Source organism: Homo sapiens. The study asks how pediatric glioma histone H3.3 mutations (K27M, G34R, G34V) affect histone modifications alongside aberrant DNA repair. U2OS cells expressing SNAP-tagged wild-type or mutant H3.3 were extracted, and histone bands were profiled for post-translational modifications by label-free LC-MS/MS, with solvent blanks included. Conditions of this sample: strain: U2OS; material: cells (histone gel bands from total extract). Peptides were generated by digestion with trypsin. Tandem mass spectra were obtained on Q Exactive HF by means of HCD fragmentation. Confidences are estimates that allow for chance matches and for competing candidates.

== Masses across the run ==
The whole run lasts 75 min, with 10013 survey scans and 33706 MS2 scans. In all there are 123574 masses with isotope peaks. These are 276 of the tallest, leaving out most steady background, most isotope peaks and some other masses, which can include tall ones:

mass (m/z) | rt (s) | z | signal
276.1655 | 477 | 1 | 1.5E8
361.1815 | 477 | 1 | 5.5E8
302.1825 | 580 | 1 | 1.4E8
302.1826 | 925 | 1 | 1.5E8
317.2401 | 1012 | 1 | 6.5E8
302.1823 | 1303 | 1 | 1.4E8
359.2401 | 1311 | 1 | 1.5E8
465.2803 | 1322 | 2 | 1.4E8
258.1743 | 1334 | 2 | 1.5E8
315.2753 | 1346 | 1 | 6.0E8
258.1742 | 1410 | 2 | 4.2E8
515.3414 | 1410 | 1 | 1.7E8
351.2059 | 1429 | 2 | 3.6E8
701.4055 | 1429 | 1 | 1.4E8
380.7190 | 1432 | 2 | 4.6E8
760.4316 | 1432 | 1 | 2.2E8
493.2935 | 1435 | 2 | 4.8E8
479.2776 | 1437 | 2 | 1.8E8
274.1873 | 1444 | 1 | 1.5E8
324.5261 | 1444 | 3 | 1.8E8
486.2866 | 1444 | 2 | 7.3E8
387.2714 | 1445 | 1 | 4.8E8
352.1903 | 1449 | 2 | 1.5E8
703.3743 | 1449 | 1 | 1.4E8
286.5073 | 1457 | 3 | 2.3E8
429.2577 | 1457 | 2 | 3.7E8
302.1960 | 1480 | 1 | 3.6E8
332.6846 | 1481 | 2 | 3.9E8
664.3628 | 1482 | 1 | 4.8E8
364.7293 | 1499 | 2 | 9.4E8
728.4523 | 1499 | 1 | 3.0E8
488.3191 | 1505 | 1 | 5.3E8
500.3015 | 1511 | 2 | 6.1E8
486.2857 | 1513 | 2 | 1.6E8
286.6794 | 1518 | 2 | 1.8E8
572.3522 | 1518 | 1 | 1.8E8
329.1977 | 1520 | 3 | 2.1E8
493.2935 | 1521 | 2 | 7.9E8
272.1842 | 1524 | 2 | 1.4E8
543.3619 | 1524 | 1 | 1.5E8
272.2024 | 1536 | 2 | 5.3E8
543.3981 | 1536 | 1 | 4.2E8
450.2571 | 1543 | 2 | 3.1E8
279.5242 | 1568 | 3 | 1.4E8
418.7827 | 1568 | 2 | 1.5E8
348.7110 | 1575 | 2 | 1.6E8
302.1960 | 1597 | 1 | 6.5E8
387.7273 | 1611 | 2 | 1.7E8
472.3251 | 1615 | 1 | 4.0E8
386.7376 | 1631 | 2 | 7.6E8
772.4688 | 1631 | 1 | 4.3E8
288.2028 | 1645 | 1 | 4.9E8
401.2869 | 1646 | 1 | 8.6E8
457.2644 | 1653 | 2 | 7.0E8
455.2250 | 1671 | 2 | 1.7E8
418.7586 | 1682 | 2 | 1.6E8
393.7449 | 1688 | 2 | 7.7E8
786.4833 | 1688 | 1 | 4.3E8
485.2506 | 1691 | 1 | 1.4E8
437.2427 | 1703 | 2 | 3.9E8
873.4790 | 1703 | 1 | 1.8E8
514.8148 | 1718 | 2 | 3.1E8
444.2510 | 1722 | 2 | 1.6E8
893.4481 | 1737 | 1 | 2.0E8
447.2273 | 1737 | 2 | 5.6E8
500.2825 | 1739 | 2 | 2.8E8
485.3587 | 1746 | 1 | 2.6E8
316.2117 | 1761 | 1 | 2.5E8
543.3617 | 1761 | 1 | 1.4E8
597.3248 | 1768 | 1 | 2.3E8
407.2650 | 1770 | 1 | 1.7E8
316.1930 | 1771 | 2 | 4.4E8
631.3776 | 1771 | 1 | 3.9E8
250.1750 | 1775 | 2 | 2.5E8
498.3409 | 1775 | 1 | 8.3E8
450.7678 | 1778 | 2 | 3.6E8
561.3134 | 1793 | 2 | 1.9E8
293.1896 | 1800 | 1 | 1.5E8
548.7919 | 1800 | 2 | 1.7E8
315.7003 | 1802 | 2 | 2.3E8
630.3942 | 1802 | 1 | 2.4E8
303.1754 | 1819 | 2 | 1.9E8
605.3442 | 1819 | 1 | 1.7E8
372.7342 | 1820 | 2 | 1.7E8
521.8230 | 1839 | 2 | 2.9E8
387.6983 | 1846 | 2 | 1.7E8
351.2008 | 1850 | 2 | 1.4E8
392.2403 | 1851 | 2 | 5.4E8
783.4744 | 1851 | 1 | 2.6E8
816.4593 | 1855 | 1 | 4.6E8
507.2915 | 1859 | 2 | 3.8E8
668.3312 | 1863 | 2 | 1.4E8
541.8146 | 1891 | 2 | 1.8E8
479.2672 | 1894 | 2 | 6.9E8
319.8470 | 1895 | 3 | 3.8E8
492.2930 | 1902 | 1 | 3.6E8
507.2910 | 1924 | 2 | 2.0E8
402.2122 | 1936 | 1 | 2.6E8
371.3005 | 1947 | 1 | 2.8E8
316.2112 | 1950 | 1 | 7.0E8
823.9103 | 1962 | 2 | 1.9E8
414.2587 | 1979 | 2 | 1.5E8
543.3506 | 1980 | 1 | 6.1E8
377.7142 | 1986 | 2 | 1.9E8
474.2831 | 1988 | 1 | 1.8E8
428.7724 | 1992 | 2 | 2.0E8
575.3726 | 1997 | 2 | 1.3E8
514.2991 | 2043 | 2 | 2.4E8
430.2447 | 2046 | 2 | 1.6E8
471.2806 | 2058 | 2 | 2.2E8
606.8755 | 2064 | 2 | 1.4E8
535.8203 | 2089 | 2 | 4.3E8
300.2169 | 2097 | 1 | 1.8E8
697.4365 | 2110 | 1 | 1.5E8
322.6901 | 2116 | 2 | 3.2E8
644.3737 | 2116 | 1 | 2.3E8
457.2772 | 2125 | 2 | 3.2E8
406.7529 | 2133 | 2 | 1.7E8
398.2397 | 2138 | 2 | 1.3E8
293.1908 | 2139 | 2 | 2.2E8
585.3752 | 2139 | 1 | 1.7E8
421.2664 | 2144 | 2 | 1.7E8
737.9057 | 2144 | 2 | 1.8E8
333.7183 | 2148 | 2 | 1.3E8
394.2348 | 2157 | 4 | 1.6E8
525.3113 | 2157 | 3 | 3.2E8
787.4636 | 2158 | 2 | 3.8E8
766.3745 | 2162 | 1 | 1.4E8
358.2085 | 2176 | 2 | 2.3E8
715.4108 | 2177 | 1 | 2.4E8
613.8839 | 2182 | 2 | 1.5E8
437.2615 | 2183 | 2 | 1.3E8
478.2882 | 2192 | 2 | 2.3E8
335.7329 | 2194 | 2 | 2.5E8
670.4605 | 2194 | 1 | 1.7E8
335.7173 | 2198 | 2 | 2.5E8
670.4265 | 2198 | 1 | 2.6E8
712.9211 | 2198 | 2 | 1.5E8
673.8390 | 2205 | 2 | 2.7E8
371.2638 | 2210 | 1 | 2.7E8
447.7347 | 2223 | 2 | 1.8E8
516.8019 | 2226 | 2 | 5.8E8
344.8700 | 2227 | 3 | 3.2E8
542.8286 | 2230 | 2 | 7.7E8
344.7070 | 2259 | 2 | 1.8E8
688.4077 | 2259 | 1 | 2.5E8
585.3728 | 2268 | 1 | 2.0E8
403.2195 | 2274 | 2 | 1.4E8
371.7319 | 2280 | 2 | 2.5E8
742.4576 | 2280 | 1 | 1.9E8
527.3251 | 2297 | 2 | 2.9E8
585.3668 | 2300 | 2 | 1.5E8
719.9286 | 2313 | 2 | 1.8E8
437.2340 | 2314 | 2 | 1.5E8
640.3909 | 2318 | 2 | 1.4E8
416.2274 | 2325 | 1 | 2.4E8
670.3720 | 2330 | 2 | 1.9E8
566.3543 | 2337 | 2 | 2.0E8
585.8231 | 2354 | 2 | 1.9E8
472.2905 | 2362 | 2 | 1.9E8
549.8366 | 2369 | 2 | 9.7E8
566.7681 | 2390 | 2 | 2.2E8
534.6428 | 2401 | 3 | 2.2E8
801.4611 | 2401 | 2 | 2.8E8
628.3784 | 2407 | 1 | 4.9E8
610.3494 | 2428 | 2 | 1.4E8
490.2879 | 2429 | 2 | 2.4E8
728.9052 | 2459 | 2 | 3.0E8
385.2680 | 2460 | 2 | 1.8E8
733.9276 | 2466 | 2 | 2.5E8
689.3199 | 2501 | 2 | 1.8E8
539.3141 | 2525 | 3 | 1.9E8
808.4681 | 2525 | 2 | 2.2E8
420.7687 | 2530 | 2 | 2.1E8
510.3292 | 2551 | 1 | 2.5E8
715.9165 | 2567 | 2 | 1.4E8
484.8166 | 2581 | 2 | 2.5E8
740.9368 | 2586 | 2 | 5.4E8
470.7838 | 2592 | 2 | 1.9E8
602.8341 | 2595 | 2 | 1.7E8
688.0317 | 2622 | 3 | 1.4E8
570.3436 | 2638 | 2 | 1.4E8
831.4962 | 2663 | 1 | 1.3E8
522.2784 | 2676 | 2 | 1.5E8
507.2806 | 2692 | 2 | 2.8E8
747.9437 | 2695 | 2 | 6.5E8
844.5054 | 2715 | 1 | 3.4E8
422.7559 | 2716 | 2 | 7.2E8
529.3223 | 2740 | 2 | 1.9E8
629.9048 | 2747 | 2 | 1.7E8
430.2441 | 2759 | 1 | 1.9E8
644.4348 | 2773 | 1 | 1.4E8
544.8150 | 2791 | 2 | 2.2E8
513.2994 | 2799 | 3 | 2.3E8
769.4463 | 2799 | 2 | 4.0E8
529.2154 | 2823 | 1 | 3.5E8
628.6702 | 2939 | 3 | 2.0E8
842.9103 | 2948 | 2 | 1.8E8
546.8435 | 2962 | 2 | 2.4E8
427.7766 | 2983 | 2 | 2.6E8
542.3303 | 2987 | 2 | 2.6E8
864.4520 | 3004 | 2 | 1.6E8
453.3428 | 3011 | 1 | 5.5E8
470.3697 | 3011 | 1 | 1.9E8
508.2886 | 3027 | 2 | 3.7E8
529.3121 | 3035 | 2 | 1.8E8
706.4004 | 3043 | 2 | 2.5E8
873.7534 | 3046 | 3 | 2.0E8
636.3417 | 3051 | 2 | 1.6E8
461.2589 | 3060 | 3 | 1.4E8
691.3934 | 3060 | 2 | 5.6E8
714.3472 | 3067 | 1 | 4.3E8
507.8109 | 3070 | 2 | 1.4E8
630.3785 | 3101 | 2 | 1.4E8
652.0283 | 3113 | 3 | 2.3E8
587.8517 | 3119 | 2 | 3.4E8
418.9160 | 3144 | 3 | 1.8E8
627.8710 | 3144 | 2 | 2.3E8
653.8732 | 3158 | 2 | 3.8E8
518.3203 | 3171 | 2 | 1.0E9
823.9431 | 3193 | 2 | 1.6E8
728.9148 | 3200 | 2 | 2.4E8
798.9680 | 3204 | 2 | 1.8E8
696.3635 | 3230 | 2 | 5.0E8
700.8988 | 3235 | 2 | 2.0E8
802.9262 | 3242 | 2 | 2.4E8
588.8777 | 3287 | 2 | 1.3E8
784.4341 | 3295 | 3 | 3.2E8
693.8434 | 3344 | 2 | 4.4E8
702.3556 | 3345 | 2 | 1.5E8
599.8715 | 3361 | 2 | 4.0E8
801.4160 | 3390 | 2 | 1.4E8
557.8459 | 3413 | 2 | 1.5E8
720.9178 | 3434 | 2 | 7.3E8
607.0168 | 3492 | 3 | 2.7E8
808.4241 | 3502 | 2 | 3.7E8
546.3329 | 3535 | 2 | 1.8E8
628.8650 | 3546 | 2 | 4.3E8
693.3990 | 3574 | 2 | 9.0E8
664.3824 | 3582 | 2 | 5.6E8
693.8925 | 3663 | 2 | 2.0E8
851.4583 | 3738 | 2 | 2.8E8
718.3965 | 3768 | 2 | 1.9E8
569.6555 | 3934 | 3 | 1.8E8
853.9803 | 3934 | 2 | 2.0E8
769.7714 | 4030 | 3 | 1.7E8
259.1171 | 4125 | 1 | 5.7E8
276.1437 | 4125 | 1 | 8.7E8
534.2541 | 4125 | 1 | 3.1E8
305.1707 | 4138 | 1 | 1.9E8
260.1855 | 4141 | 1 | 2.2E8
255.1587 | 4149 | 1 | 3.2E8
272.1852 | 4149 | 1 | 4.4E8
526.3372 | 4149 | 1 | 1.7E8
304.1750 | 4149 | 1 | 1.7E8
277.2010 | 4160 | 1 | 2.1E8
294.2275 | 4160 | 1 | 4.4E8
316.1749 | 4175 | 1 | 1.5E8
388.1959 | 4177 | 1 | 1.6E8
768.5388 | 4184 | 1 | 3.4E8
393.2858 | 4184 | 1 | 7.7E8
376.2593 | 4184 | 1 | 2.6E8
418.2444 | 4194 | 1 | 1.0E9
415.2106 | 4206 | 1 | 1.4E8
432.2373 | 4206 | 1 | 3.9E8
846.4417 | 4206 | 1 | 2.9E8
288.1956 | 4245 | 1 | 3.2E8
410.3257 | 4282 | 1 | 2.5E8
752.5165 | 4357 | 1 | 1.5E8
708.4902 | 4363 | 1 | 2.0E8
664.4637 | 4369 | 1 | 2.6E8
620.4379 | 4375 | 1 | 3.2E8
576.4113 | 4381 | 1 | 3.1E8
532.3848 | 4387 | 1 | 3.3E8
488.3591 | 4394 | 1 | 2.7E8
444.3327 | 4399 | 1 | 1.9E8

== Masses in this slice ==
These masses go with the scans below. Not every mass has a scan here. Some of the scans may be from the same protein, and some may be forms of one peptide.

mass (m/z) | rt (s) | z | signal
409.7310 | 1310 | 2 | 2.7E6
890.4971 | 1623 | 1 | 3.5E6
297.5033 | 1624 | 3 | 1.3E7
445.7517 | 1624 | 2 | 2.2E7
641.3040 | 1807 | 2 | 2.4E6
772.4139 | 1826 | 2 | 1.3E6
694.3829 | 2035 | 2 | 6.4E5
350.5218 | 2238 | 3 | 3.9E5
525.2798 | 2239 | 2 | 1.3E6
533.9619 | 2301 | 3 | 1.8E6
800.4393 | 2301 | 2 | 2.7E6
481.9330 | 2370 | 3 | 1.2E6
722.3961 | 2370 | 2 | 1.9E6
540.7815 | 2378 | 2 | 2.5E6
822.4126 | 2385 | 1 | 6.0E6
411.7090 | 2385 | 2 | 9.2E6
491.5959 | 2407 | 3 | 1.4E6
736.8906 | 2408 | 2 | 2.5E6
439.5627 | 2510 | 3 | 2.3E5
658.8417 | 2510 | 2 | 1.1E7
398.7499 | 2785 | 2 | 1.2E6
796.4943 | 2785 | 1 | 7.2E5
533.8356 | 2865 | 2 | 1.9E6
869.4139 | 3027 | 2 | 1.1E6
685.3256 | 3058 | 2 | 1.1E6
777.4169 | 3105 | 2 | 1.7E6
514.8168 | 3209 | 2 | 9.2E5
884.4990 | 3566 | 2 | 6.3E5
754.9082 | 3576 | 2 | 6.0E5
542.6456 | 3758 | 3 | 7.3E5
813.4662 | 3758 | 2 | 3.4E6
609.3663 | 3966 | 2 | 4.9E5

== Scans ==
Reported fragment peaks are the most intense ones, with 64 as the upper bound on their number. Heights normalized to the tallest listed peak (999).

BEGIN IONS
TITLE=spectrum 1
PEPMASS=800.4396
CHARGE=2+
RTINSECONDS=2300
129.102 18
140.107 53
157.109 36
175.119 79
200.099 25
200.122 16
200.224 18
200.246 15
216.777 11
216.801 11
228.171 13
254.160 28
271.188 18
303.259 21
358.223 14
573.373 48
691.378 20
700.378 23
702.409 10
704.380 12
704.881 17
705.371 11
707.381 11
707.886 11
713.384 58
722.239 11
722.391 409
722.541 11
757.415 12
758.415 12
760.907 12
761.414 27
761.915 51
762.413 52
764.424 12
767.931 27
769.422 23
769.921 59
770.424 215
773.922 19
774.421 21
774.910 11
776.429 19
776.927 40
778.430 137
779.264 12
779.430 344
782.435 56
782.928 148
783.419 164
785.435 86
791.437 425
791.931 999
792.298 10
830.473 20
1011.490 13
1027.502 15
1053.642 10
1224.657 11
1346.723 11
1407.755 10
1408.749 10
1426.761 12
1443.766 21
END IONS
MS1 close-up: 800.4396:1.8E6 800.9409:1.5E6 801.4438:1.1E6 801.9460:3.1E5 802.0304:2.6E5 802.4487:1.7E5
Peptide: RPSSWRQEK[+56.0262]ITR (85%); anything else (15%)
Source protein: Peptidyl-prolyl cis-trans isomerase NIMA-interacting 1 (PIN1, Q13526)
Interpreted peaks: {"175.119": "y1", "573.373": "y4", "702.409": "y5", "830.473": "y6", "1346.723": "y10", "1443.766": "y11", "722.391": "y11²⁺", "254.160": "b2", "1027.502": "b8", "713.384": "b11²⁺", "157.109": "y1-H2O", "1426.761": "y11-NH3", "1407.755": "b11-H2O", "1408.749": "b11-NH3", "704.380": "b11-H2O²⁺", "704.881": "b11-NH3²⁺", "791.437": "prec-H2O²⁺", "791.931": "prec-NH3²⁺"}

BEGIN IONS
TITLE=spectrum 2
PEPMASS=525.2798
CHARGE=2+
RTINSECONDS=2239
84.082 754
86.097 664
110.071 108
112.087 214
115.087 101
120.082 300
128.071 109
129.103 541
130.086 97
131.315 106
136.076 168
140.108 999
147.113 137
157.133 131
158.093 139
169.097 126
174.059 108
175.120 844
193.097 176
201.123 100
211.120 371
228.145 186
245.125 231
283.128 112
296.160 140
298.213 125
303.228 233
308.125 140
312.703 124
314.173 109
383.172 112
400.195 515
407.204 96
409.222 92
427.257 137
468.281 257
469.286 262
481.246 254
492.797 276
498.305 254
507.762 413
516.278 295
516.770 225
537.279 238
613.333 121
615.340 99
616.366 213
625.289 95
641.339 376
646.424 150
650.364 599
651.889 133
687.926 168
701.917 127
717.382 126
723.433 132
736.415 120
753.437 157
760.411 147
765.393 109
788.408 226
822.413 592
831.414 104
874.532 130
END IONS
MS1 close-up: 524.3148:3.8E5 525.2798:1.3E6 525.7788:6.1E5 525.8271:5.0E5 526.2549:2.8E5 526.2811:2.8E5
Peptide: ARGDLGAFSR (99%)
Source protein: Peptidyl-prolyl cis-trans isomerase NIMA-interacting 1 (PIN1, Q13526)
Interpreted peaks: {"175.120": "y1", "409.222": "y3", "537.279": "y5", "650.364": "y6", "765.393": "y7", "822.413": "y8", "228.145": "b2", "400.195": "b4", "641.339": "b7", "788.408": "b8", "158.093": "y1-NH3", "245.125": "y2-NH3", "481.246": "y9-NH3²⁺", "211.120": "b2-NH3", "383.172": "b4-NH3", "760.411": "a8", "516.278": "prec-H2O²⁺", "516.770": "prec-NH3²⁺", "86.097": "Imm-L/I", "112.087": "Imm-R-NH3", "120.082": "Imm-F"}

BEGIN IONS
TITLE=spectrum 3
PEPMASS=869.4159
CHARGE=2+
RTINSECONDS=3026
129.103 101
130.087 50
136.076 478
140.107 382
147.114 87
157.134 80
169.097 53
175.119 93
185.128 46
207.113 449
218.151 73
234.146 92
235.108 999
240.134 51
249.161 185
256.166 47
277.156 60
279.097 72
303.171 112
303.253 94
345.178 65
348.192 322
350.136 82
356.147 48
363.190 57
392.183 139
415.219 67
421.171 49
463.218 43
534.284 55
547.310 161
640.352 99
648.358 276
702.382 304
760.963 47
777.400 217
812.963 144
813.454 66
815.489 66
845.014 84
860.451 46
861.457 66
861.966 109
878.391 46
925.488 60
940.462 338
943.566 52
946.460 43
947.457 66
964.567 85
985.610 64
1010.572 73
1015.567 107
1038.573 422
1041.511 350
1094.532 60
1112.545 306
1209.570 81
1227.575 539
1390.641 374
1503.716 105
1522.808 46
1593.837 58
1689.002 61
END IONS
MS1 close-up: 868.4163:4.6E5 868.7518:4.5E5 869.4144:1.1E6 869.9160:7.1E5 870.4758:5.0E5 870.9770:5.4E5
Peptide: YALYDATYETK[+56.0262]ESK (90%)
Source protein: Cofilin-1 (CFL1, P23528) (or a close relative)
Interpreted peaks: {"147.114": "y1", "234.146": "y2", "363.190": "y3", "547.310": "y4", "648.358": "y5", "777.400": "y6", "940.462": "y7", "1041.511": "y8", "1112.545": "y9", "1227.575": "y10", "1390.641": "y11", "1503.716": "y12", "235.108": "b2", "348.192": "b3", "129.103": "y1-H2O", "130.087": "y1-NH3", "345.178": "y3-H2O", "1094.532": "y9-H2O", "1209.570": "y10-H2O", "207.113": "a2", "157.134": "internal-AL-CO", "185.128": "internal-AL", "249.161": "internal-LY-CO", "277.156": "internal-LY", "279.097": "internal-YD", "350.136": "internal-YDA", "392.183": "internal-LYD", "415.219": "internal-ETK[+56.0262]", "463.218": "internal-ALYD", "136.076": "Imm-Y"}

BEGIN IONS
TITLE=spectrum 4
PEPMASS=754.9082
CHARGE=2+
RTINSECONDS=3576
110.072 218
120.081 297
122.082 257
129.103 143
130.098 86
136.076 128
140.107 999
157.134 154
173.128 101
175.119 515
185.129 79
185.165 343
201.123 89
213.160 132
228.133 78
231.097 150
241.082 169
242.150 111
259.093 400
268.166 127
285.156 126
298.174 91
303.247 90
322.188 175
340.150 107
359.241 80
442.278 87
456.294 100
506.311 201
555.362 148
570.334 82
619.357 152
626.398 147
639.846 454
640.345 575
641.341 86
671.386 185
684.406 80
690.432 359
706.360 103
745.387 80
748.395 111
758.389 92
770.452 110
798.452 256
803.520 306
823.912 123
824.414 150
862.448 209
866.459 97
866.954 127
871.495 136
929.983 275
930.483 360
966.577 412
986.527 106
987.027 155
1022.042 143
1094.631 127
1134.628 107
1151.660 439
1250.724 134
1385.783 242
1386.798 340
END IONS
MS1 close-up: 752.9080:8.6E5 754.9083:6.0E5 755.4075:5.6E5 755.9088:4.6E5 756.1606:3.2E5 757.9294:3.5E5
Peptide: EEVGQYLK[+56.0262]K[+56.0262]FR (90%)
Source protein: Putative peptidyl-tRNA hydrolase PTRHD1 (PTRHD1, Q6GMV3)
Interpreted peaks: {"175.119": "y1", "322.188": "y2", "506.311": "y3", "690.432": "y4", "803.520": "y5", "966.577": "y6", "1094.631": "y7", "1151.660": "y8", "1250.724": "y9", "259.093": "b2", "1134.628": "y8-NH3", "241.082": "b2-H2O", "340.150": "b3-H2O", "231.097": "a2", "285.156": "internal-VGQ", "120.081": "Imm-F", "136.076": "Imm-Y"}

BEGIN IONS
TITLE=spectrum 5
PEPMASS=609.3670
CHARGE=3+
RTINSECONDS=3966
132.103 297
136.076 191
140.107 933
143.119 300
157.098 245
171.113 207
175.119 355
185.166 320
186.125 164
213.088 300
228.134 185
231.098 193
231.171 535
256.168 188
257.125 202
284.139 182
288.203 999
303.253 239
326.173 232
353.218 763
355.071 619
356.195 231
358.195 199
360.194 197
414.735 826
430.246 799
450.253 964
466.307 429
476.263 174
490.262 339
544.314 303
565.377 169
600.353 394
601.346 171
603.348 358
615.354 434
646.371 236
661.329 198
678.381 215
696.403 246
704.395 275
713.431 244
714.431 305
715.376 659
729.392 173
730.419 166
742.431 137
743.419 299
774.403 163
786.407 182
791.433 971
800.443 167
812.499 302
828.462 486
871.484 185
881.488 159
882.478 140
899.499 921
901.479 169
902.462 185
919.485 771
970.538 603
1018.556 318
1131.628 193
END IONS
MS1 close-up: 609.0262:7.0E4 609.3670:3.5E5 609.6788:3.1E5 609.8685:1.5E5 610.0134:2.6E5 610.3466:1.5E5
Peptide: AVQK[+56.0262]TSDLIVLGLPWK at M+2 (40%); anything else (60%)
Source protein: TAR DNA-binding protein 43 (TARDBP, Q13148), if the peptide is right
Interpreted peaks: {"430.246": "y3", "600.353": "y5", "713.431": "y6", "812.499": "y7", "171.113": "b2", "786.407": "b7", "899.499": "b8", "450.253": "b8²⁺", "696.403": "y6-NH3", "881.488": "b8-H2O", "143.119": "a2", "714.431": "y6 13C"}

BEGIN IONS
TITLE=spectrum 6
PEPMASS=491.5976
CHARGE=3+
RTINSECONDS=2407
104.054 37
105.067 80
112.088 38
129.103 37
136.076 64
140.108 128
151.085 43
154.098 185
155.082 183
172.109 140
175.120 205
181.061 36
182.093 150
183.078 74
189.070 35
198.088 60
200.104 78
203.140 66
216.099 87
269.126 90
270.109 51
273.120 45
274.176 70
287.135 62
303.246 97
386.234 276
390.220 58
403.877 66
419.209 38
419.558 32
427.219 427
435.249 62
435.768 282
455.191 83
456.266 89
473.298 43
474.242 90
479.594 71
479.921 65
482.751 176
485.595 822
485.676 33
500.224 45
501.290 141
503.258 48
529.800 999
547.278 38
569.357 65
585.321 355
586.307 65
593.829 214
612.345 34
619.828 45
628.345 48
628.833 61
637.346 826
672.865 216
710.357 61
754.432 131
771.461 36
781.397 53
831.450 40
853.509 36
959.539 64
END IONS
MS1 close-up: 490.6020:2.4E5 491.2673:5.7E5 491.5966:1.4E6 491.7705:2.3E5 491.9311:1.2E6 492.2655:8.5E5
Peptide: QASQGMVGQLAARR (99%)
Source protein: RuvB-like 2 (RUVBL2, Q9Y230)
Interpreted peaks: {"175.120": "y1", "473.298": "y4", "771.461": "y7", "386.234": "y7²⁺", "435.768": "y8²⁺", "501.290": "y9²⁺", "529.800": "y10²⁺", "593.829": "y11²⁺", "637.346": "y12²⁺", "672.865": "y13²⁺", "200.104": "b2", "287.135": "b3", "456.266": "y4-NH3", "569.357": "y5-NH3", "754.432": "y7-NH3", "853.509": "y8-NH3", "585.321": "y11-NH3²⁺", "628.345": "y12-H2O²⁺", "628.833": "y12-NH3²⁺", "182.093": "b2-H2O", "183.078": "b2-NH3", "269.126": "b3-H2O", "270.109": "b3-NH3", "455.191": "b5-NH3", "172.109": "a2", "485.595": "prec-H2O³⁺", "189.070": "internal-GM", "198.088": "internal-SQ-H2O", "216.099": "internal-SQ", "273.120": "internal-SQG", "104.054": "Imm-M", "112.088": "Imm-R-NH3"}

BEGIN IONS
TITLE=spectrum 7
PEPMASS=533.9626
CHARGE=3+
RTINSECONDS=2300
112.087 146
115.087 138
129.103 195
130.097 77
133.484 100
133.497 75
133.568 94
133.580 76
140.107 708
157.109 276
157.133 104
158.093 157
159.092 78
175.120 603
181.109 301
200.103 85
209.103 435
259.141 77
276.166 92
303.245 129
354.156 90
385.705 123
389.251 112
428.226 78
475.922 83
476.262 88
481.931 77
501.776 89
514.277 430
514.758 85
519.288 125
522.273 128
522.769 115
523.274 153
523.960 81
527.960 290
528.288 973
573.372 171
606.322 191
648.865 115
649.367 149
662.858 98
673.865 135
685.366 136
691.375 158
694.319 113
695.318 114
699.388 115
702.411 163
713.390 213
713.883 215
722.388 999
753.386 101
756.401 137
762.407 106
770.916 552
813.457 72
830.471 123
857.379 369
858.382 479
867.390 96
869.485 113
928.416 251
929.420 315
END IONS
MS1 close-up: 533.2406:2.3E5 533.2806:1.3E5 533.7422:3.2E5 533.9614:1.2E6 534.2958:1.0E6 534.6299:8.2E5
Same neutral mass as scan 1, at another charge and at about the same time. Recurring here: that scan's b11²⁺, y1, y4, y5, y6 and y11²⁺.
Peptide: RPSSWRQEK[+56.0262]ITR (90%)
Source protein: Peptidyl-prolyl cis-trans isomerase NIMA-interacting 1 (PIN1, Q13526)
Interpreted peaks: {"175.120": "y1", "276.166": "y2", "389.251": "y3", "573.372": "y4", "702.411": "y5", "830.471": "y6", "673.865": "y10²⁺", "722.388": "y11²⁺", "481.931": "y11³⁺", "428.226": "b4", "385.705": "b6²⁺", "606.322": "b9²⁺", "662.858": "b10²⁺", "713.390": "b11²⁺", "157.109": "y1-H2O", "158.093": "y1-NH3", "259.141": "y2-NH3", "813.457": "y6-NH3", "713.883": "y11-NH3²⁺", "753.386": "b6-NH3", "527.960": "prec-H2O³⁺", "528.288": "prec-NH3³⁺", "112.087": "Imm-R-NH3", "159.092": "Imm-W"}

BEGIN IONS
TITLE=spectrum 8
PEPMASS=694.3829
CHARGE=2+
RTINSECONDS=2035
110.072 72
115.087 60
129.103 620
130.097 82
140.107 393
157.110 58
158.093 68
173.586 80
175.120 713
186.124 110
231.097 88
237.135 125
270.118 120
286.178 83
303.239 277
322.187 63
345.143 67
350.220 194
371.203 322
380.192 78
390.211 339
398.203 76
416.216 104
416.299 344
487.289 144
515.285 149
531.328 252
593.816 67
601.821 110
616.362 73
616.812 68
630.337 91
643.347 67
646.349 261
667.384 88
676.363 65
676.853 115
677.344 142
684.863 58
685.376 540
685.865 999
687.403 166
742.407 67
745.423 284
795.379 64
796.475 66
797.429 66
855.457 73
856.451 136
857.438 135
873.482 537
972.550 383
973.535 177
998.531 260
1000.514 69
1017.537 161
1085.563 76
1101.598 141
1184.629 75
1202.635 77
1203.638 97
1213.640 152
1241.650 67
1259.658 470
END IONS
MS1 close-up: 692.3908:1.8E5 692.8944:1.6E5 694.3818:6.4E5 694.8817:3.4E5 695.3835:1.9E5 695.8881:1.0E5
Peptide: KGTEVQVDDIKR (99%)
Source protein: RuvB-like 2 (RUVBL2, Q9Y230)
Interpreted peaks: {"175.120": "y1", "416.299": "y3", "531.328": "y4", "646.349": "y5", "745.423": "y6", "873.482": "y7", "972.550": "y8", "1101.598": "y9", "1202.635": "y10", "601.821": "y10²⁺", "1259.658": "y11", "630.337": "y11²⁺", "186.124": "b2", "416.216": "b4", "515.285": "b5", "643.347": "b6", "742.407": "b7", "857.438": "b8", "1085.563": "b10", "1213.640": "b11", "157.110": "y1-H2O", "158.093": "y1-NH3", "855.457": "y7-H2O", "856.451": "y7-NH3", "1184.629": "y10-H2O", "1241.650": "y11-H2O", "398.203": "b4-H2O", "487.289": "a5", "685.376": "prec-H2O²⁺", "685.865": "prec-NH3²⁺", "231.097": "internal-TE", "1203.638": "y10 13C"}

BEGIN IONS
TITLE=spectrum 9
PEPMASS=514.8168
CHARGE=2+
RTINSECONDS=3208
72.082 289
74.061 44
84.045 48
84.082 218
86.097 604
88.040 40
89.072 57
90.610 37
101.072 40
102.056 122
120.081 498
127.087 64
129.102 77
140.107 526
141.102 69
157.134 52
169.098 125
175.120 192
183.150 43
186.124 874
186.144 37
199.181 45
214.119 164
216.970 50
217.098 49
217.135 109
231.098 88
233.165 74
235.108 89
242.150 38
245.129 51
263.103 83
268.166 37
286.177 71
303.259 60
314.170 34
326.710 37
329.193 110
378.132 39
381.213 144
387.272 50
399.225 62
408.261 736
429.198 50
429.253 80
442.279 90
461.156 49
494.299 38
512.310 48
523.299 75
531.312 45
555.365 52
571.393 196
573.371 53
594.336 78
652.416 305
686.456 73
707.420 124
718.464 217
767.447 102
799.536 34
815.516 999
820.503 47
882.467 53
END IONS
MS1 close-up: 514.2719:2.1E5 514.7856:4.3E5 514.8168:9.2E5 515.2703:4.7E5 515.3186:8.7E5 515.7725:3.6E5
Peptide: NVPFK[+56.0262]IVR (90%)
Source protein: Stress-70 protein, mitochondrial (HSPA9, P38646)
Interpreted peaks: {"175.120": "y1", "387.272": "y3", "571.393": "y4", "718.464": "y5", "815.516": "y6", "408.261": "y6²⁺", "214.119": "b2", "186.124": "a2", "217.135": "internal-PF-CO", "245.129": "internal-PF", "429.253": "internal-PFK[+56.0262]", "72.082": "Imm-V", "86.097": "Imm-L/I", "120.081": "Imm-F"}

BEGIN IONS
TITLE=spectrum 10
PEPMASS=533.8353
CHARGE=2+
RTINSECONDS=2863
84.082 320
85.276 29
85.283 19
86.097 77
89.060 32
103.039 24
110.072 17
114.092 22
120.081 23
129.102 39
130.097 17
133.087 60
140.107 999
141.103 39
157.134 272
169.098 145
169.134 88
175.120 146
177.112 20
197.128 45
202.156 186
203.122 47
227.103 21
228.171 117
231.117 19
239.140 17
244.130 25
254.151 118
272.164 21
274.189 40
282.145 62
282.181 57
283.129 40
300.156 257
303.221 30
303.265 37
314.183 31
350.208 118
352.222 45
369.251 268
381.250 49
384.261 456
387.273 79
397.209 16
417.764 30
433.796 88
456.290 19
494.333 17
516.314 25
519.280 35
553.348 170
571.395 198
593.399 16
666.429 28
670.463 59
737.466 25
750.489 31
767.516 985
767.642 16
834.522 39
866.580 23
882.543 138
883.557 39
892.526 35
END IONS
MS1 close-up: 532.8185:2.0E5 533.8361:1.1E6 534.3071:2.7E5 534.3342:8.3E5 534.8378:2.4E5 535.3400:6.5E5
Peptide: K[+56.0262]DPVK[+56.0262]IVR (75%); [+56.0262]-KDPVK[+56.0262]IVR (15%)
Positional isomers that this scan does not fully resolve.
Source protein: Malignant T-cell-amplified sequence 1 (MCTS1, Q9ULC4) (or a close relative)
Interpreted peaks (best match): {"175.120": "y1", "274.189": "y2", "387.273": "y3", "571.395": "y4", "670.463": "y5", "767.516": "y6", "384.261": "y6²⁺", "882.543": "y7", "300.156": "b2", "397.209": "b3", "750.489": "y6-NH3", "282.145": "b2-H2O", "283.129": "b2-NH3", "157.134": "a1", "272.164": "a2", "169.134": "internal-PV-CO", "197.128": "internal-PV", "381.250": "internal-PVK[+56.0262]", "494.333": "internal-PVK[+56.0262]I", "86.097": "Imm-L/I"}

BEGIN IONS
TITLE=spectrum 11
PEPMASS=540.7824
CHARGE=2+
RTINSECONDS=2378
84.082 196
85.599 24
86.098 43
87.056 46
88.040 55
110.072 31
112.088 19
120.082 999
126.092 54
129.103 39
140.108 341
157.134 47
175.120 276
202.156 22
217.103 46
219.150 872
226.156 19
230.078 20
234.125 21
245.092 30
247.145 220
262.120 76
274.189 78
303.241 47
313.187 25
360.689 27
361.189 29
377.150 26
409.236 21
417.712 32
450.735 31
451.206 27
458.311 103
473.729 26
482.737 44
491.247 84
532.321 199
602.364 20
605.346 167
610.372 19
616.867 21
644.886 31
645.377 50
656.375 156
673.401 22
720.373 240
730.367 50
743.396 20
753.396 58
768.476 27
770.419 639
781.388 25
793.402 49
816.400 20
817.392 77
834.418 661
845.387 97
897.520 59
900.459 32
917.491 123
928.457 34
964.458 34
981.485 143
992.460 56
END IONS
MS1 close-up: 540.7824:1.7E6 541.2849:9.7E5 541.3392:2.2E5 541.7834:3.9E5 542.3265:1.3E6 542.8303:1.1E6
Peptide: VFNDM[+15.9949]K[+56.0262]VR (90%)
Source protein: Cofilin-1 (CFL1, P23528) (or a close relative)
Interpreted peaks: {"175.120": "y1", "274.189": "y2", "458.311": "y3", "605.346": "y4", "720.373": "y5", "360.689": "y5²⁺", "834.418": "y6", "417.712": "y6²⁺", "981.485": "y7", "491.247": "y7²⁺", "247.145": "b2", "361.189": "b3", "656.375": "y5-CH4SO", "770.419": "y6-CH4SO", "816.400": "y6-H2O", "817.392": "y6-NH3", "917.491": "y7-CH4SO", "964.458": "y7-NH3", "482.737": "y7-NH3²⁺", "219.150": "a2", "230.078": "internal-ND", "234.125": "internal-FN-CO", "262.120": "internal-FN", "377.150": "internal-FND", "87.056": "Imm-N", "88.040": "Imm-D", "112.088": "Imm-R-NH3", "120.082": "Imm-F"}

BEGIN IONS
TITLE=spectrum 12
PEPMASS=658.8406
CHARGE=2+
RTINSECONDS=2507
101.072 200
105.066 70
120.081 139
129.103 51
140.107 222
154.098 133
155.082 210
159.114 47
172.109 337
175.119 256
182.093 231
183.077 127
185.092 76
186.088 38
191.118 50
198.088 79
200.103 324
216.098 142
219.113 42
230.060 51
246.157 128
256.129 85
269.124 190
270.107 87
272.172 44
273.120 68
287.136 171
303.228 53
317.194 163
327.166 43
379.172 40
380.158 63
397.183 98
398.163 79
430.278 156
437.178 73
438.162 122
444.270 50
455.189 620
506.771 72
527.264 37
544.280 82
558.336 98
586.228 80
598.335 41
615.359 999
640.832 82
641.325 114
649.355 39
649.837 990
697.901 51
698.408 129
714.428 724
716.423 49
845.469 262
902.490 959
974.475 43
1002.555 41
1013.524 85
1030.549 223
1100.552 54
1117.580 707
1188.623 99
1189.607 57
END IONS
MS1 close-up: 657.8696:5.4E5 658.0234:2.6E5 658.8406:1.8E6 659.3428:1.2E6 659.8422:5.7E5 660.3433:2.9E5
Compared with scan 6, the neutral mass is about 156.10 Da lighter. The peaks in common include scan 6's b2, b3 and y1. Moved by the same mass: scan 6's y4 to 317.194 (y3 here), y7 to 615.359 (y6 here).
Peptide: QASQGMVGQLAAR (99%)
Source protein: RuvB-like 2 (RUVBL2, Q9Y230)
Interpreted peaks: {"175.119": "y1", "246.157": "y2", "317.194": "y3", "430.278": "y4", "558.336": "y5", "615.359": "y6", "714.428": "y7", "845.469": "y8", "902.490": "y9", "1030.549": "y10", "1117.580": "y11", "1188.623": "y12", "200.103": "b2", "287.136": "b3", "598.335": "y6-NH3", "1013.524": "y10-NH3", "1100.552": "y11-NH3", "182.093": "b2-H2O", "183.077": "b2-NH3", "269.124": "b3-H2O", "270.107": "b3-NH3", "397.183": "b4-H2O", "455.189": "b5-NH3", "586.228": "b6-NH3", "101.072": "a1", "172.109": "a2", "649.837": "prec-H2O²⁺", "186.088": "internal-QG", "198.088": "internal-SQ-H2O", "216.098": "internal-SQ", "273.120": "internal-SQG"}

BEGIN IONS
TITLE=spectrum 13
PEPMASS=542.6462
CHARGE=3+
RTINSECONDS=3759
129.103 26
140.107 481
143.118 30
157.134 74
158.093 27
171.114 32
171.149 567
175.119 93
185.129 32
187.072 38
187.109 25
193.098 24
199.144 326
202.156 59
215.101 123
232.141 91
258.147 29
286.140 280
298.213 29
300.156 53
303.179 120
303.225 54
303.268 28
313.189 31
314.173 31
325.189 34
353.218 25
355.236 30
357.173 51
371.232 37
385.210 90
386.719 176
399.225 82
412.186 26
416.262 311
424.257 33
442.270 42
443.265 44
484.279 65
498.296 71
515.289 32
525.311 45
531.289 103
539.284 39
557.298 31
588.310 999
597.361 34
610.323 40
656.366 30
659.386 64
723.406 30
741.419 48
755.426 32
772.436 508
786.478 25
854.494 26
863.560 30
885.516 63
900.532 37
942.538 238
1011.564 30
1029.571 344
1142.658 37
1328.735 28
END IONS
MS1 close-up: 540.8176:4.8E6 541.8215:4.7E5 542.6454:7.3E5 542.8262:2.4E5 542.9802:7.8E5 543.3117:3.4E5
Peptide: VVVDALSGLK[+56.0262]GDLAGR (90%)
Source protein: Creatine kinase U-type, mitochondrial (CKMT1A, P12532)
Interpreted peaks: {"175.119": "y1", "232.141": "y2", "303.179": "y3", "416.262": "y4", "531.289": "y5", "588.310": "y6", "772.436": "y7", "386.719": "y7²⁺", "885.516": "y8", "443.265": "y8²⁺", "942.538": "y9", "1029.571": "y10", "515.289": "y10²⁺", "1142.658": "y11", "199.144": "b2", "298.213": "b3", "484.279": "b5", "597.361": "b6", "741.419": "b8", "854.494": "b9", "158.093": "y1-NH3", "1011.564": "y10-H2O", "755.426": "y15-NH3²⁺", "723.406": "b8-H2O", "171.149": "a2", "143.118": "internal-GL-CO", "157.134": "internal-AL-CO", "171.114": "internal-GL", "185.129": "internal-AL", "187.072": "internal-DA", "187.109": "internal-VD-CO", "215.101": "internal-VD", "258.147": "internal-LSG", "286.140": "internal-VDA", "300.156": "internal-DAL", "314.173": "internal-VVD", "355.236": "internal-GLK[+56.0262]", "371.232": "internal-LSGL", "385.210": "internal-VVDA", "399.225": "internal-VDAL", "442.270": "internal-SGLK[+56.0262]"}

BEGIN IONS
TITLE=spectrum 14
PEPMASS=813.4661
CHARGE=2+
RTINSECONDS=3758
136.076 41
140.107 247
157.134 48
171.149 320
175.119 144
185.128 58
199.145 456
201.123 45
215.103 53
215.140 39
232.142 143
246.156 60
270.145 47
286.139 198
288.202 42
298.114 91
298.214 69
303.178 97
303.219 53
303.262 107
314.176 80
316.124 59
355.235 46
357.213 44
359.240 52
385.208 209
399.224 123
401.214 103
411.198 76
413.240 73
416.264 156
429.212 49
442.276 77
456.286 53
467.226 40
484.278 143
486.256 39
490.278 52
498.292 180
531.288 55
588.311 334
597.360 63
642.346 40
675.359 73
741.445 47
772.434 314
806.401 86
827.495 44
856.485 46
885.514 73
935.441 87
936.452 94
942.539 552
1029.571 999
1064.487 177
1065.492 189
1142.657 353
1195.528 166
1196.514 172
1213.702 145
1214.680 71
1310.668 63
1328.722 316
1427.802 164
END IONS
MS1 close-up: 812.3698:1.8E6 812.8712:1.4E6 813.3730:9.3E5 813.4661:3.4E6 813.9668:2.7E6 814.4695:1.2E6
Same neutral mass as scan 13, at another charge and at about the same time. Shared peaks include that scan's y4, y5, y6, y7, y8, y9, y10 and y11.
Peptide: VVVDALSGLK[+56.0262]GDLAGR (90%)
Source protein: Creatine kinase U-type, mitochondrial (CKMT1A, P12532)
Interpreted peaks: {"175.119": "y1", "232.142": "y2", "303.178": "y3", "416.264": "y4", "531.288": "y5", "588.311": "y6", "772.434": "y7", "885.514": "y8", "942.539": "y9", "1029.571": "y10", "1142.657": "y11", "1213.702": "y12", "1328.722": "y13", "1427.802": "y14", "199.145": "b2", "298.214": "b3", "413.240": "b4", "484.278": "b5", "597.360": "b6", "171.149": "a2", "456.286": "a5", "157.134": "internal-AL-CO", "185.128": "internal-AL", "201.123": "internal-LS", "215.103": "internal-VD", "286.139": "internal-VDA", "355.235": "internal-GLK[+56.0262]", "385.208": "internal-VVDA", "399.224": "internal-VDAL"}

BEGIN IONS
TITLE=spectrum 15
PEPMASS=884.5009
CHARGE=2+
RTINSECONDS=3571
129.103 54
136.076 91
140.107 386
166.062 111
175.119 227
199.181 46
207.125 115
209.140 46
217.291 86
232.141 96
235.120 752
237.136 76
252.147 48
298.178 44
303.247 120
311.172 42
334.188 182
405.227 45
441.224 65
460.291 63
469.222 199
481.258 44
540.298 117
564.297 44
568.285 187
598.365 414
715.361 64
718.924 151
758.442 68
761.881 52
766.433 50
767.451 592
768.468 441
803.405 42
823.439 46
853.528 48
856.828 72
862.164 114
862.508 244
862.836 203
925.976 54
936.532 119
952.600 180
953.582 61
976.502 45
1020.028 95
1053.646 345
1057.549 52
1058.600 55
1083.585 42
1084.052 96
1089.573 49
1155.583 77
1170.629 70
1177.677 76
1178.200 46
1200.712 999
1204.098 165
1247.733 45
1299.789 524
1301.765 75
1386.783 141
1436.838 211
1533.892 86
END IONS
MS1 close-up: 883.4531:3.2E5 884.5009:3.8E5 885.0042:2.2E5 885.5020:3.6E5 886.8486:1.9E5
Peptide: AYPHVFTK[+56.0262]GIPNVLR (90%)
Source protein: Cytochrome b-c1 complex subunit 8 (UQCRQ, O14949)
Interpreted peaks: {"175.119": "y1", "598.365": "y5", "768.468": "y7", "952.600": "y8", "1053.646": "y9", "1200.712": "y10", "1299.789": "y11", "1436.838": "y12", "718.924": "y12²⁺", "1533.892": "y13", "767.451": "y13²⁺", "469.222": "b4", "568.285": "b5", "715.361": "b6", "1057.549": "b9", "1170.629": "b10", "758.442": "y13-H2O²⁺", "441.224": "a4", "540.298": "a5", "207.125": "internal-PH-CO", "209.140": "internal-HV-CO", "235.120": "internal-PH", "237.136": "internal-HV", "311.172": "internal-PNV", "334.188": "internal-PHV", "481.258": "internal-PHVF", "136.076": "Imm-Y"}

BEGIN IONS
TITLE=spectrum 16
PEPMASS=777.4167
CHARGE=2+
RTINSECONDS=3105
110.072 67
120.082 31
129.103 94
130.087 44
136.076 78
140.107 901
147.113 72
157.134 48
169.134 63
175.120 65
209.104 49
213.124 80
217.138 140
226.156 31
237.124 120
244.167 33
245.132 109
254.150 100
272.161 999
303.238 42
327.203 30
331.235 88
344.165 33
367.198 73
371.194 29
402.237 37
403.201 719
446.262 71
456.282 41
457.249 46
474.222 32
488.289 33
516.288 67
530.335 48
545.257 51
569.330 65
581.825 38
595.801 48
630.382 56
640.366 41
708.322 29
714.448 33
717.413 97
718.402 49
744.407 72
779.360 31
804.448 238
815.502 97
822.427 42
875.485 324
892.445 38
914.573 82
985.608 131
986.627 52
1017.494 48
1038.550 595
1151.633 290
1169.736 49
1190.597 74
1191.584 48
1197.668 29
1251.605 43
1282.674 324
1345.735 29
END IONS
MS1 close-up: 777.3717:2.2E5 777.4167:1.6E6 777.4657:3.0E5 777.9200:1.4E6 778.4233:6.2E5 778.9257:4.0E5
Peptide: SK[+56.0262]MIYASSK[+56.0262]DAIK (90%)
Source protein: Cofilin-1 (CFL1, P23528) (or a close relative)
Interpreted peaks: {"147.113": "y1", "331.235": "y3", "446.262": "y4", "630.382": "y5", "717.413": "y6", "804.448": "y7", "875.485": "y8", "1038.550": "y9", "1151.633": "y10", "1282.674": "y11", "272.161": "b2", "403.201": "b3", "516.288": "b4", "129.103": "y1-H2O", "130.087": "y1-NH3", "254.150": "b2-H2O", "244.167": "a2", "488.289": "a4", "217.138": "internal-MI-CO", "245.132": "internal-MI", "371.194": "internal-K[+56.0262]DA", "474.222": "internal-SSK[+56.0262]D", "136.076": "Imm-Y"}

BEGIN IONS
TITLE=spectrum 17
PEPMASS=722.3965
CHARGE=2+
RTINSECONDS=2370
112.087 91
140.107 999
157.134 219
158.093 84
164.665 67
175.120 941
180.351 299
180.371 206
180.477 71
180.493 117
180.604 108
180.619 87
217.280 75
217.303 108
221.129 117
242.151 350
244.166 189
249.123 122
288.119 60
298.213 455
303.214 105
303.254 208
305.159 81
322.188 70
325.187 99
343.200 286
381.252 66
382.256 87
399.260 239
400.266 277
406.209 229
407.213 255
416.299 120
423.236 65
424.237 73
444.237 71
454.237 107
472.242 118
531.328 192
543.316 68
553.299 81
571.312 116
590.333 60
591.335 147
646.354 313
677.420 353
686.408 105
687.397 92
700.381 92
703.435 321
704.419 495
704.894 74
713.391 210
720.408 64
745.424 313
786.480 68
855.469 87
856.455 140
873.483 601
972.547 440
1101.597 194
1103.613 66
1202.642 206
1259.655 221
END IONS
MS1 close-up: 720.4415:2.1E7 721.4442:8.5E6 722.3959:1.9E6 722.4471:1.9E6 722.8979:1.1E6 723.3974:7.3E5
Compared with scan 8, this peptide measures about 56.03 Da heavier. Shared peaks include that scan's y4, y5, y6, y7, y8, y9, y10 and y11. Shifted by that mass: scan 8's b2 to 242.151, b4 to 472.242, b5 to 571.312.
Peptide: K[+56.0262]GTEVQVDDIKR (90%)
Source protein: RuvB-like 2 (RUVBL2, Q9Y230)
Interpreted peaks: {"175.120": "y1", "303.214": "y2", "416.299": "y3", "531.328": "y4", "646.354": "y5", "745.424": "y6", "873.483": "y7", "972.547": "y8", "1101.597": "y9", "1202.642": "y10", "1259.655": "y11", "242.151": "b2", "343.200": "b3", "472.242": "b4", "571.312": "b5", "158.093": "y1-NH3", "855.469": "y7-H2O", "856.455": "y7-NH3", "325.187": "b3-H2O", "553.299": "b5-H2O", "157.134": "a1", "543.316": "a5", "713.391": "prec-H2O²⁺", "288.119": "internal-GTE", "112.087": "Imm-R-NH3"}

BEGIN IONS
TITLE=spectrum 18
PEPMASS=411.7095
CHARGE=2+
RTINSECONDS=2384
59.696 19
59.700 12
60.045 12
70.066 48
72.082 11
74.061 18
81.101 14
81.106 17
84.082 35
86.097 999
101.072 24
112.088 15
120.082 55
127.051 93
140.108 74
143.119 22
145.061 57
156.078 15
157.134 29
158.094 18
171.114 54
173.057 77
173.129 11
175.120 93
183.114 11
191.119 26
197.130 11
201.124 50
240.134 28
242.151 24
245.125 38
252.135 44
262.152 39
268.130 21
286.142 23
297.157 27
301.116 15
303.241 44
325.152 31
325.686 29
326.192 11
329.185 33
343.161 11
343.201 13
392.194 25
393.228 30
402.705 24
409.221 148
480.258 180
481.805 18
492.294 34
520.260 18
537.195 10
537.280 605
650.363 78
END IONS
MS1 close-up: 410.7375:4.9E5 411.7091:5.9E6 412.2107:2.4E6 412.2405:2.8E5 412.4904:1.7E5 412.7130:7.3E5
Against scan 2, the neutral mass is about 227.14 Da lighter. The peaks in common include that scan's y1, y3, y5 and y6. Moved by the same mass: scan 2's b4 to 173.057 (b2 here).
Peptide: GDLGAFSR (99%)
Source protein: Peptidyl-prolyl cis-trans isomerase NIMA-interacting 1 (PIN1, Q13526)
Interpreted peaks: {"175.120": "y1", "262.152": "y2", "409.221": "y3", "480.258": "y4", "537.280": "y5", "650.363": "y6", "325.686": "y6²⁺", "173.057": "b2", "286.142": "b3", "343.161": "b4", "158.094": "y1-NH3", "245.125": "y2-NH3", "392.194": "y3-NH3", "268.130": "b3-H2O", "325.152": "b4-H2O", "145.061": "a2", "402.705": "prec-H2O²⁺", "143.119": "internal-LG-CO", "171.114": "internal-LG", "242.151": "internal-LGA", "60.045": "Imm-S", "86.097": "Imm-L/I", "112.088": "Imm-R-NH3", "120.082": "Imm-F"}

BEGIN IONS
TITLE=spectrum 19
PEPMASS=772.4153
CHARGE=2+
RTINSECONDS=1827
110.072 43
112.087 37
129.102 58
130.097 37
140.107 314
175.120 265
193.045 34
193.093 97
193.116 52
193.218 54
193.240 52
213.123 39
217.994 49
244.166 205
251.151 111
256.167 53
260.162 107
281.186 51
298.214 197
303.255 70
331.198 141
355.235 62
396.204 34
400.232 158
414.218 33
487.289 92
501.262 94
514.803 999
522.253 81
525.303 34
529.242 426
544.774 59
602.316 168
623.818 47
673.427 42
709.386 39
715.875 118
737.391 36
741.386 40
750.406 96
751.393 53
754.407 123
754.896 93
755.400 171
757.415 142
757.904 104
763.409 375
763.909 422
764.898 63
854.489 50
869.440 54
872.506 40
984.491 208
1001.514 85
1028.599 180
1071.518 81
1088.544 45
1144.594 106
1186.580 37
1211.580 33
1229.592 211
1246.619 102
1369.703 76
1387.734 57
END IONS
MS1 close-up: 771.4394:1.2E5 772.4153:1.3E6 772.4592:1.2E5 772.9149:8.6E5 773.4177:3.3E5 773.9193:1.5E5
Peptide: LK[+56.0262]GTSPSSSSRPQR (90%)
Source protein: Nuclear pore complex protein Nup93 (NUP93, Q8N1F7)
Interpreted peaks: {"175.120": "y1", "400.232": "y3", "1001.514": "y9", "501.262": "y9²⁺", "1088.544": "y10", "544.774": "y10²⁺", "1246.619": "y12", "623.818": "y12²⁺", "715.875": "y13²⁺", "298.214": "b2", "355.235": "b3", "1144.594": "b11", "1369.703": "b13", "984.491": "y9-NH3", "1071.518": "y10-NH3", "1229.592": "y12-NH3", "281.186": "b2-NH3", "525.303": "b5-H2O", "709.386": "b7-H2O", "763.409": "prec-H2O²⁺", "763.909": "prec-NH3²⁺", "112.087": "Imm-R-NH3"}

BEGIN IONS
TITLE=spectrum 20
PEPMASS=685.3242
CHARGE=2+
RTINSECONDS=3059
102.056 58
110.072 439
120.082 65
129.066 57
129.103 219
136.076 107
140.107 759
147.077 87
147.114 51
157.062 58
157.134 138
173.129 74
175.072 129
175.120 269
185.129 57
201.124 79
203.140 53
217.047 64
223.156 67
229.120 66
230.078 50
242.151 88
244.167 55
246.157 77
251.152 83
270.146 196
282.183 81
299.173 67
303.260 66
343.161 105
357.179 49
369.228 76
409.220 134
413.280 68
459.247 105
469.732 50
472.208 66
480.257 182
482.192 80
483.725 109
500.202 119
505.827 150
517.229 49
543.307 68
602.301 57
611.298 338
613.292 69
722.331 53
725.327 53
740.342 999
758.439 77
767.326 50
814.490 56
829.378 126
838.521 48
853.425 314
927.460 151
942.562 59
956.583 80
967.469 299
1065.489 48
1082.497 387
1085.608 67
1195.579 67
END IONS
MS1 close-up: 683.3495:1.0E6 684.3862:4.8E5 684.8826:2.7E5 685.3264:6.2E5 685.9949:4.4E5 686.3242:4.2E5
Peptide: SSLDNIEMAYAR (99%)
Source protein: Nuclear pore complex protein Nup93 (NUP93, Q8N1F7)
Interpreted peaks: {"175.120": "y1", "246.157": "y2", "409.220": "y3", "480.257": "y4", "611.298": "y5", "740.342": "y6", "853.425": "y7", "967.469": "y8", "1082.497": "y9", "1195.579": "y10", "175.072": "b2", "517.229": "b5", "722.331": "y6-H2O", "157.062": "b2-H2O", "270.146": "b3-H2O", "500.202": "b5-NH3", "147.077": "a2", "173.129": "internal-SL-CO", "201.124": "internal-SL", "229.120": "internal-LD", "230.078": "internal-DN", "343.161": "internal-LDN", "357.179": "internal-NIE", "472.208": "internal-DNIE", "102.056": "Imm-E", "136.076": "Imm-Y"}

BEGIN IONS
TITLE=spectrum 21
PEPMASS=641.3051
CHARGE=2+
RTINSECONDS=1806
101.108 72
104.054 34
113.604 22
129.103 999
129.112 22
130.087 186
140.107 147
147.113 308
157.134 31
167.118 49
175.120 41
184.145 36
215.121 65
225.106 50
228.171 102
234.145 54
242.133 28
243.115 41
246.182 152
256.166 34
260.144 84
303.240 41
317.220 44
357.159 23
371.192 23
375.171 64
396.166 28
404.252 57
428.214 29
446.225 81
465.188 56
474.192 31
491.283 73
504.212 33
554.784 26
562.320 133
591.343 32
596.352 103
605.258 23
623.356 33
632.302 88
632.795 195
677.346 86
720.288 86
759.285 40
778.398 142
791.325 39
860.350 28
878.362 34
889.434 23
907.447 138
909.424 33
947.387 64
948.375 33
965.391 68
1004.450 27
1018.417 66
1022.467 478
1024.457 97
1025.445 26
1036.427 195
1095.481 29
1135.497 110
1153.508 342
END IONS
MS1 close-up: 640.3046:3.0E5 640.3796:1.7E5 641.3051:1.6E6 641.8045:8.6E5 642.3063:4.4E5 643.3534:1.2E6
Peptide: KMDETDASSAVK (99%)
Source protein: TAR DNA-binding protein 43 (TARDBP, Q13148)
Interpreted peaks: {"147.113": "y1", "246.182": "y2", "317.220": "y3", "404.252": "y4", "491.283": "y5", "562.320": "y6", "677.346": "y7", "778.398": "y8", "907.447": "y9", "1022.467": "y10", "1153.508": "y11", "260.144": "b2", "375.171": "b3", "504.212": "b4", "605.258": "b5", "720.288": "b6", "791.325": "b7", "396.166": "b7²⁺", "878.362": "b8", "965.391": "b9", "1036.427": "b10", "1135.497": "b11", "129.103": "y1-H2O", "130.087": "y1-NH3", "228.171": "y2-H2O", "889.434": "y9-H2O", "1004.450": "y10-H2O", "242.133": "b2-H2O", "243.115": "b2-NH3", "357.159": "b3-H2O", "860.350": "b8-H2O", "947.387": "b9-H2O", "474.192": "b9-H2O²⁺", "1018.417": "b10-H2O", "101.108": "a1", "632.302": "prec-H2O²⁺", "632.795": "prec-NH3²⁺", "104.054": "Imm-M"}

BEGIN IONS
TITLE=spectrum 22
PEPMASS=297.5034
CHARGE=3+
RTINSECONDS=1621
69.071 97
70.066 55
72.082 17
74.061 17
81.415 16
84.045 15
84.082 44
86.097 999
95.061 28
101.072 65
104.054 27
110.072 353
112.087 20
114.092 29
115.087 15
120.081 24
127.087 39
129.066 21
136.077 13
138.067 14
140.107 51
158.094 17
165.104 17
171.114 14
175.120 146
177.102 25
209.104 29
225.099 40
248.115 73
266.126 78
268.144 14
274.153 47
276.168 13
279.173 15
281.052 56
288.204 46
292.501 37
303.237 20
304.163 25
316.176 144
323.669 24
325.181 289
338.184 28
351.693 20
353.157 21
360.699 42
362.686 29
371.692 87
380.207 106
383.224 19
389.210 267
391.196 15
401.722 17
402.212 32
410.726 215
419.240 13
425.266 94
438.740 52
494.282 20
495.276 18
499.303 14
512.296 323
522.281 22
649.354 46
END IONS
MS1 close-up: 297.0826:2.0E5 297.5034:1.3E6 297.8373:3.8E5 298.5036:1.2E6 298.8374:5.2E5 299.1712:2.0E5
Peptide: IGAHSHIR (99%)
Source protein: RuvB-like 2 (RUVBL2, Q9Y230)
Interpreted peaks: {"175.120": "y1", "288.204": "y2", "425.266": "y3", "512.296": "y4", "649.354": "y5", "325.181": "y5²⁺", "360.699": "y6²⁺", "389.210": "y7²⁺", "171.114": "b2", "158.094": "y1-NH3", "494.282": "y4-H2O", "316.176": "y5-H2O²⁺", "351.693": "y6-H2O²⁺", "380.207": "y7-H2O²⁺", "101.072": "internal-GA-CO", "129.066": "internal-GA", "209.104": "internal-AH", "225.099": "internal-HS", "266.126": "internal-GAH", "338.184": "internal-SHI", "353.157": "internal-GAHS", "86.097": "Imm-L/I", "110.072": "Imm-H", "112.087": "Imm-R-NH3"}

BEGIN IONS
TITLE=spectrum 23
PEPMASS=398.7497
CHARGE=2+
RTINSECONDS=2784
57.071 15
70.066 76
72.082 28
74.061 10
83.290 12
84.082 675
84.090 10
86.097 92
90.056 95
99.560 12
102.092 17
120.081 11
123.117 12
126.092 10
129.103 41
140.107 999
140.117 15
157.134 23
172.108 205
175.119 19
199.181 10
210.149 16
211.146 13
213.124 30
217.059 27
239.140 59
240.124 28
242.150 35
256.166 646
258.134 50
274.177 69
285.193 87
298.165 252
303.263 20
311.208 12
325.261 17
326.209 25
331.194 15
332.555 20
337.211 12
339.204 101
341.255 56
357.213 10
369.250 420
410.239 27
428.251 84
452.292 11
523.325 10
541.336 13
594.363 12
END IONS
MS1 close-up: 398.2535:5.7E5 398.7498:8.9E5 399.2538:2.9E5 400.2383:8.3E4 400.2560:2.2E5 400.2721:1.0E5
Peptide: AK[+56.0262]IPGK[+56.0262]A (90%)
Source protein: Zinc finger CCCH domain-containing protein 18 (ZC3H18, Q86VM9)
Interpreted peaks: {"90.056": "y1", "274.177": "y2", "331.194": "y3", "428.251": "y4", "541.336": "y5", "256.166": "b2", "369.250": "b3", "523.325": "b5", "410.239": "y4-H2O", "239.140": "b2-NH3", "341.255": "a3", "339.204": "internal-PGK[+56.0262]", "70.066": "Imm-P", "86.097": "Imm-L/I"}

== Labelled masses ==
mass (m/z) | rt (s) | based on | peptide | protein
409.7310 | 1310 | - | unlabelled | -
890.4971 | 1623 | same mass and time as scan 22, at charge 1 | IGAHSHIR | RUVBL2
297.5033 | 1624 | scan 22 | IGAHSHIR | RUVBL2
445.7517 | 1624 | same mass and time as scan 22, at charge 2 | IGAHSHIR | RUVBL2
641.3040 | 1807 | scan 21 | KMDETDASSAVK | TARDBP
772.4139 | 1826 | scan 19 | LK[+56.0262]GTSPSSSSRPQR | NUP93
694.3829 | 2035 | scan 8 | KGTEVQVDDIKR | RUVBL2
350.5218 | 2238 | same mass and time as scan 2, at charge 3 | ARGDLGAFSR | PIN1
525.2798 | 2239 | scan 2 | ARGDLGAFSR | PIN1
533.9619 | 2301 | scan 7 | RPSSWRQEK[+56.0262]ITR | PIN1
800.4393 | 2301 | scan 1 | RPSSWRQEK[+56.0262]ITR | PIN1
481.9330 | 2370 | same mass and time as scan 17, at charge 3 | K[+56.0262]GTEVQVDDIKR | RUVBL2
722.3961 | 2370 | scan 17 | K[+56.0262]GTEVQVDDIKR | RUVBL2
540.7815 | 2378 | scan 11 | VFNDM[+15.9949]K[+56.0262]VR | CFL1 (or a close relative)
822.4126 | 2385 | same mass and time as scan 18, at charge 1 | GDLGAFSR | PIN1
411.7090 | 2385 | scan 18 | GDLGAFSR | PIN1
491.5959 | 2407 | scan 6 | QASQGMVGQLAARR | RUVBL2
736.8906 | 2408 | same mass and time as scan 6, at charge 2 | QASQGMVGQLAARR | RUVBL2
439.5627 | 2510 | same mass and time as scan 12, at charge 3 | QASQGMVGQLAAR | RUVBL2
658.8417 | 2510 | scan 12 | QASQGMVGQLAAR | RUVBL2
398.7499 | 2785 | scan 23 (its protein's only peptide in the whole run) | AK[+56.0262]IPGK[+56.0262]A | ZC3H18 (rests on one peptide)
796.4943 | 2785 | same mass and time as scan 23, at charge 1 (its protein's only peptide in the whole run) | AK[+56.0262]IPGK[+56.0262]A | ZC3H18 (rests on one peptide)
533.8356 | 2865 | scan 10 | K[+56.0262]DPVK[+56.0262]IVR (site uncertain) | MCTS1 (or a close relative)
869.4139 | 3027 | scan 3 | YALYDATYETK[+56.0262]ESK | CFL1 (or a close relative)
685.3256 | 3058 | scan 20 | SSLDNIEMAYAR | NUP93
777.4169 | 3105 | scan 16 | SK[+56.0262]MIYASSK[+56.0262]DAIK | CFL1 (or a close relative)
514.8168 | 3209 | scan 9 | NVPFK[+56.0262]IVR | HSPA9
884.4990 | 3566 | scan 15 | AYPHVFTK[+56.0262]GIPNVLR | UQCRQ
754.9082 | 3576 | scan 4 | EEVGQYLK[+56.0262]K[+56.0262]FR | PTRHD1
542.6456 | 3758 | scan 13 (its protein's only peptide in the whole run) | VVVDALSGLK[+56.0262]GDLAGR | CKMT1A (rests on one peptide)
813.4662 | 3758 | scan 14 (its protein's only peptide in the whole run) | VVVDALSGLK[+56.0262]GDLAGR | CKMT1A (rests on one peptide)
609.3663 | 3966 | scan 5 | AVQK[+56.0262]TSDLIVLGLPWK at M+2 (only a guess) | TARDBP, if the peptide is right

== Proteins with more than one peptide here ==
- Scans 1, 2, 7 and 18: 3 peptides of Peptidyl-prolyl cis-trans isomerase NIMA-interacting 1 (PIN1, Q13526). These scans cover residues 69-80 and 118-127 of its 163 residues.
- Scans 3, 11 and 16: 3 peptides of Cofilin-1 (CFL1, P23528). These scans cover residues 14-21, 82-95 and 113-125 of its 166 residues. Each could also come from a close relative.
- Scans 6, 8, 12, 17 and 22: 4 peptides of RuvB-like 2 (RUVBL2, Q9Y230). These scans cover residues 22-29, 41-54 and 417-428 of its 463 residues.
- Scans 19 and 20: 2 peptides of Nuclear pore complex protein Nup93 (NUP93, Q8N1F7). These scans cover residues 176-187 and 763-776 of its 819 residues.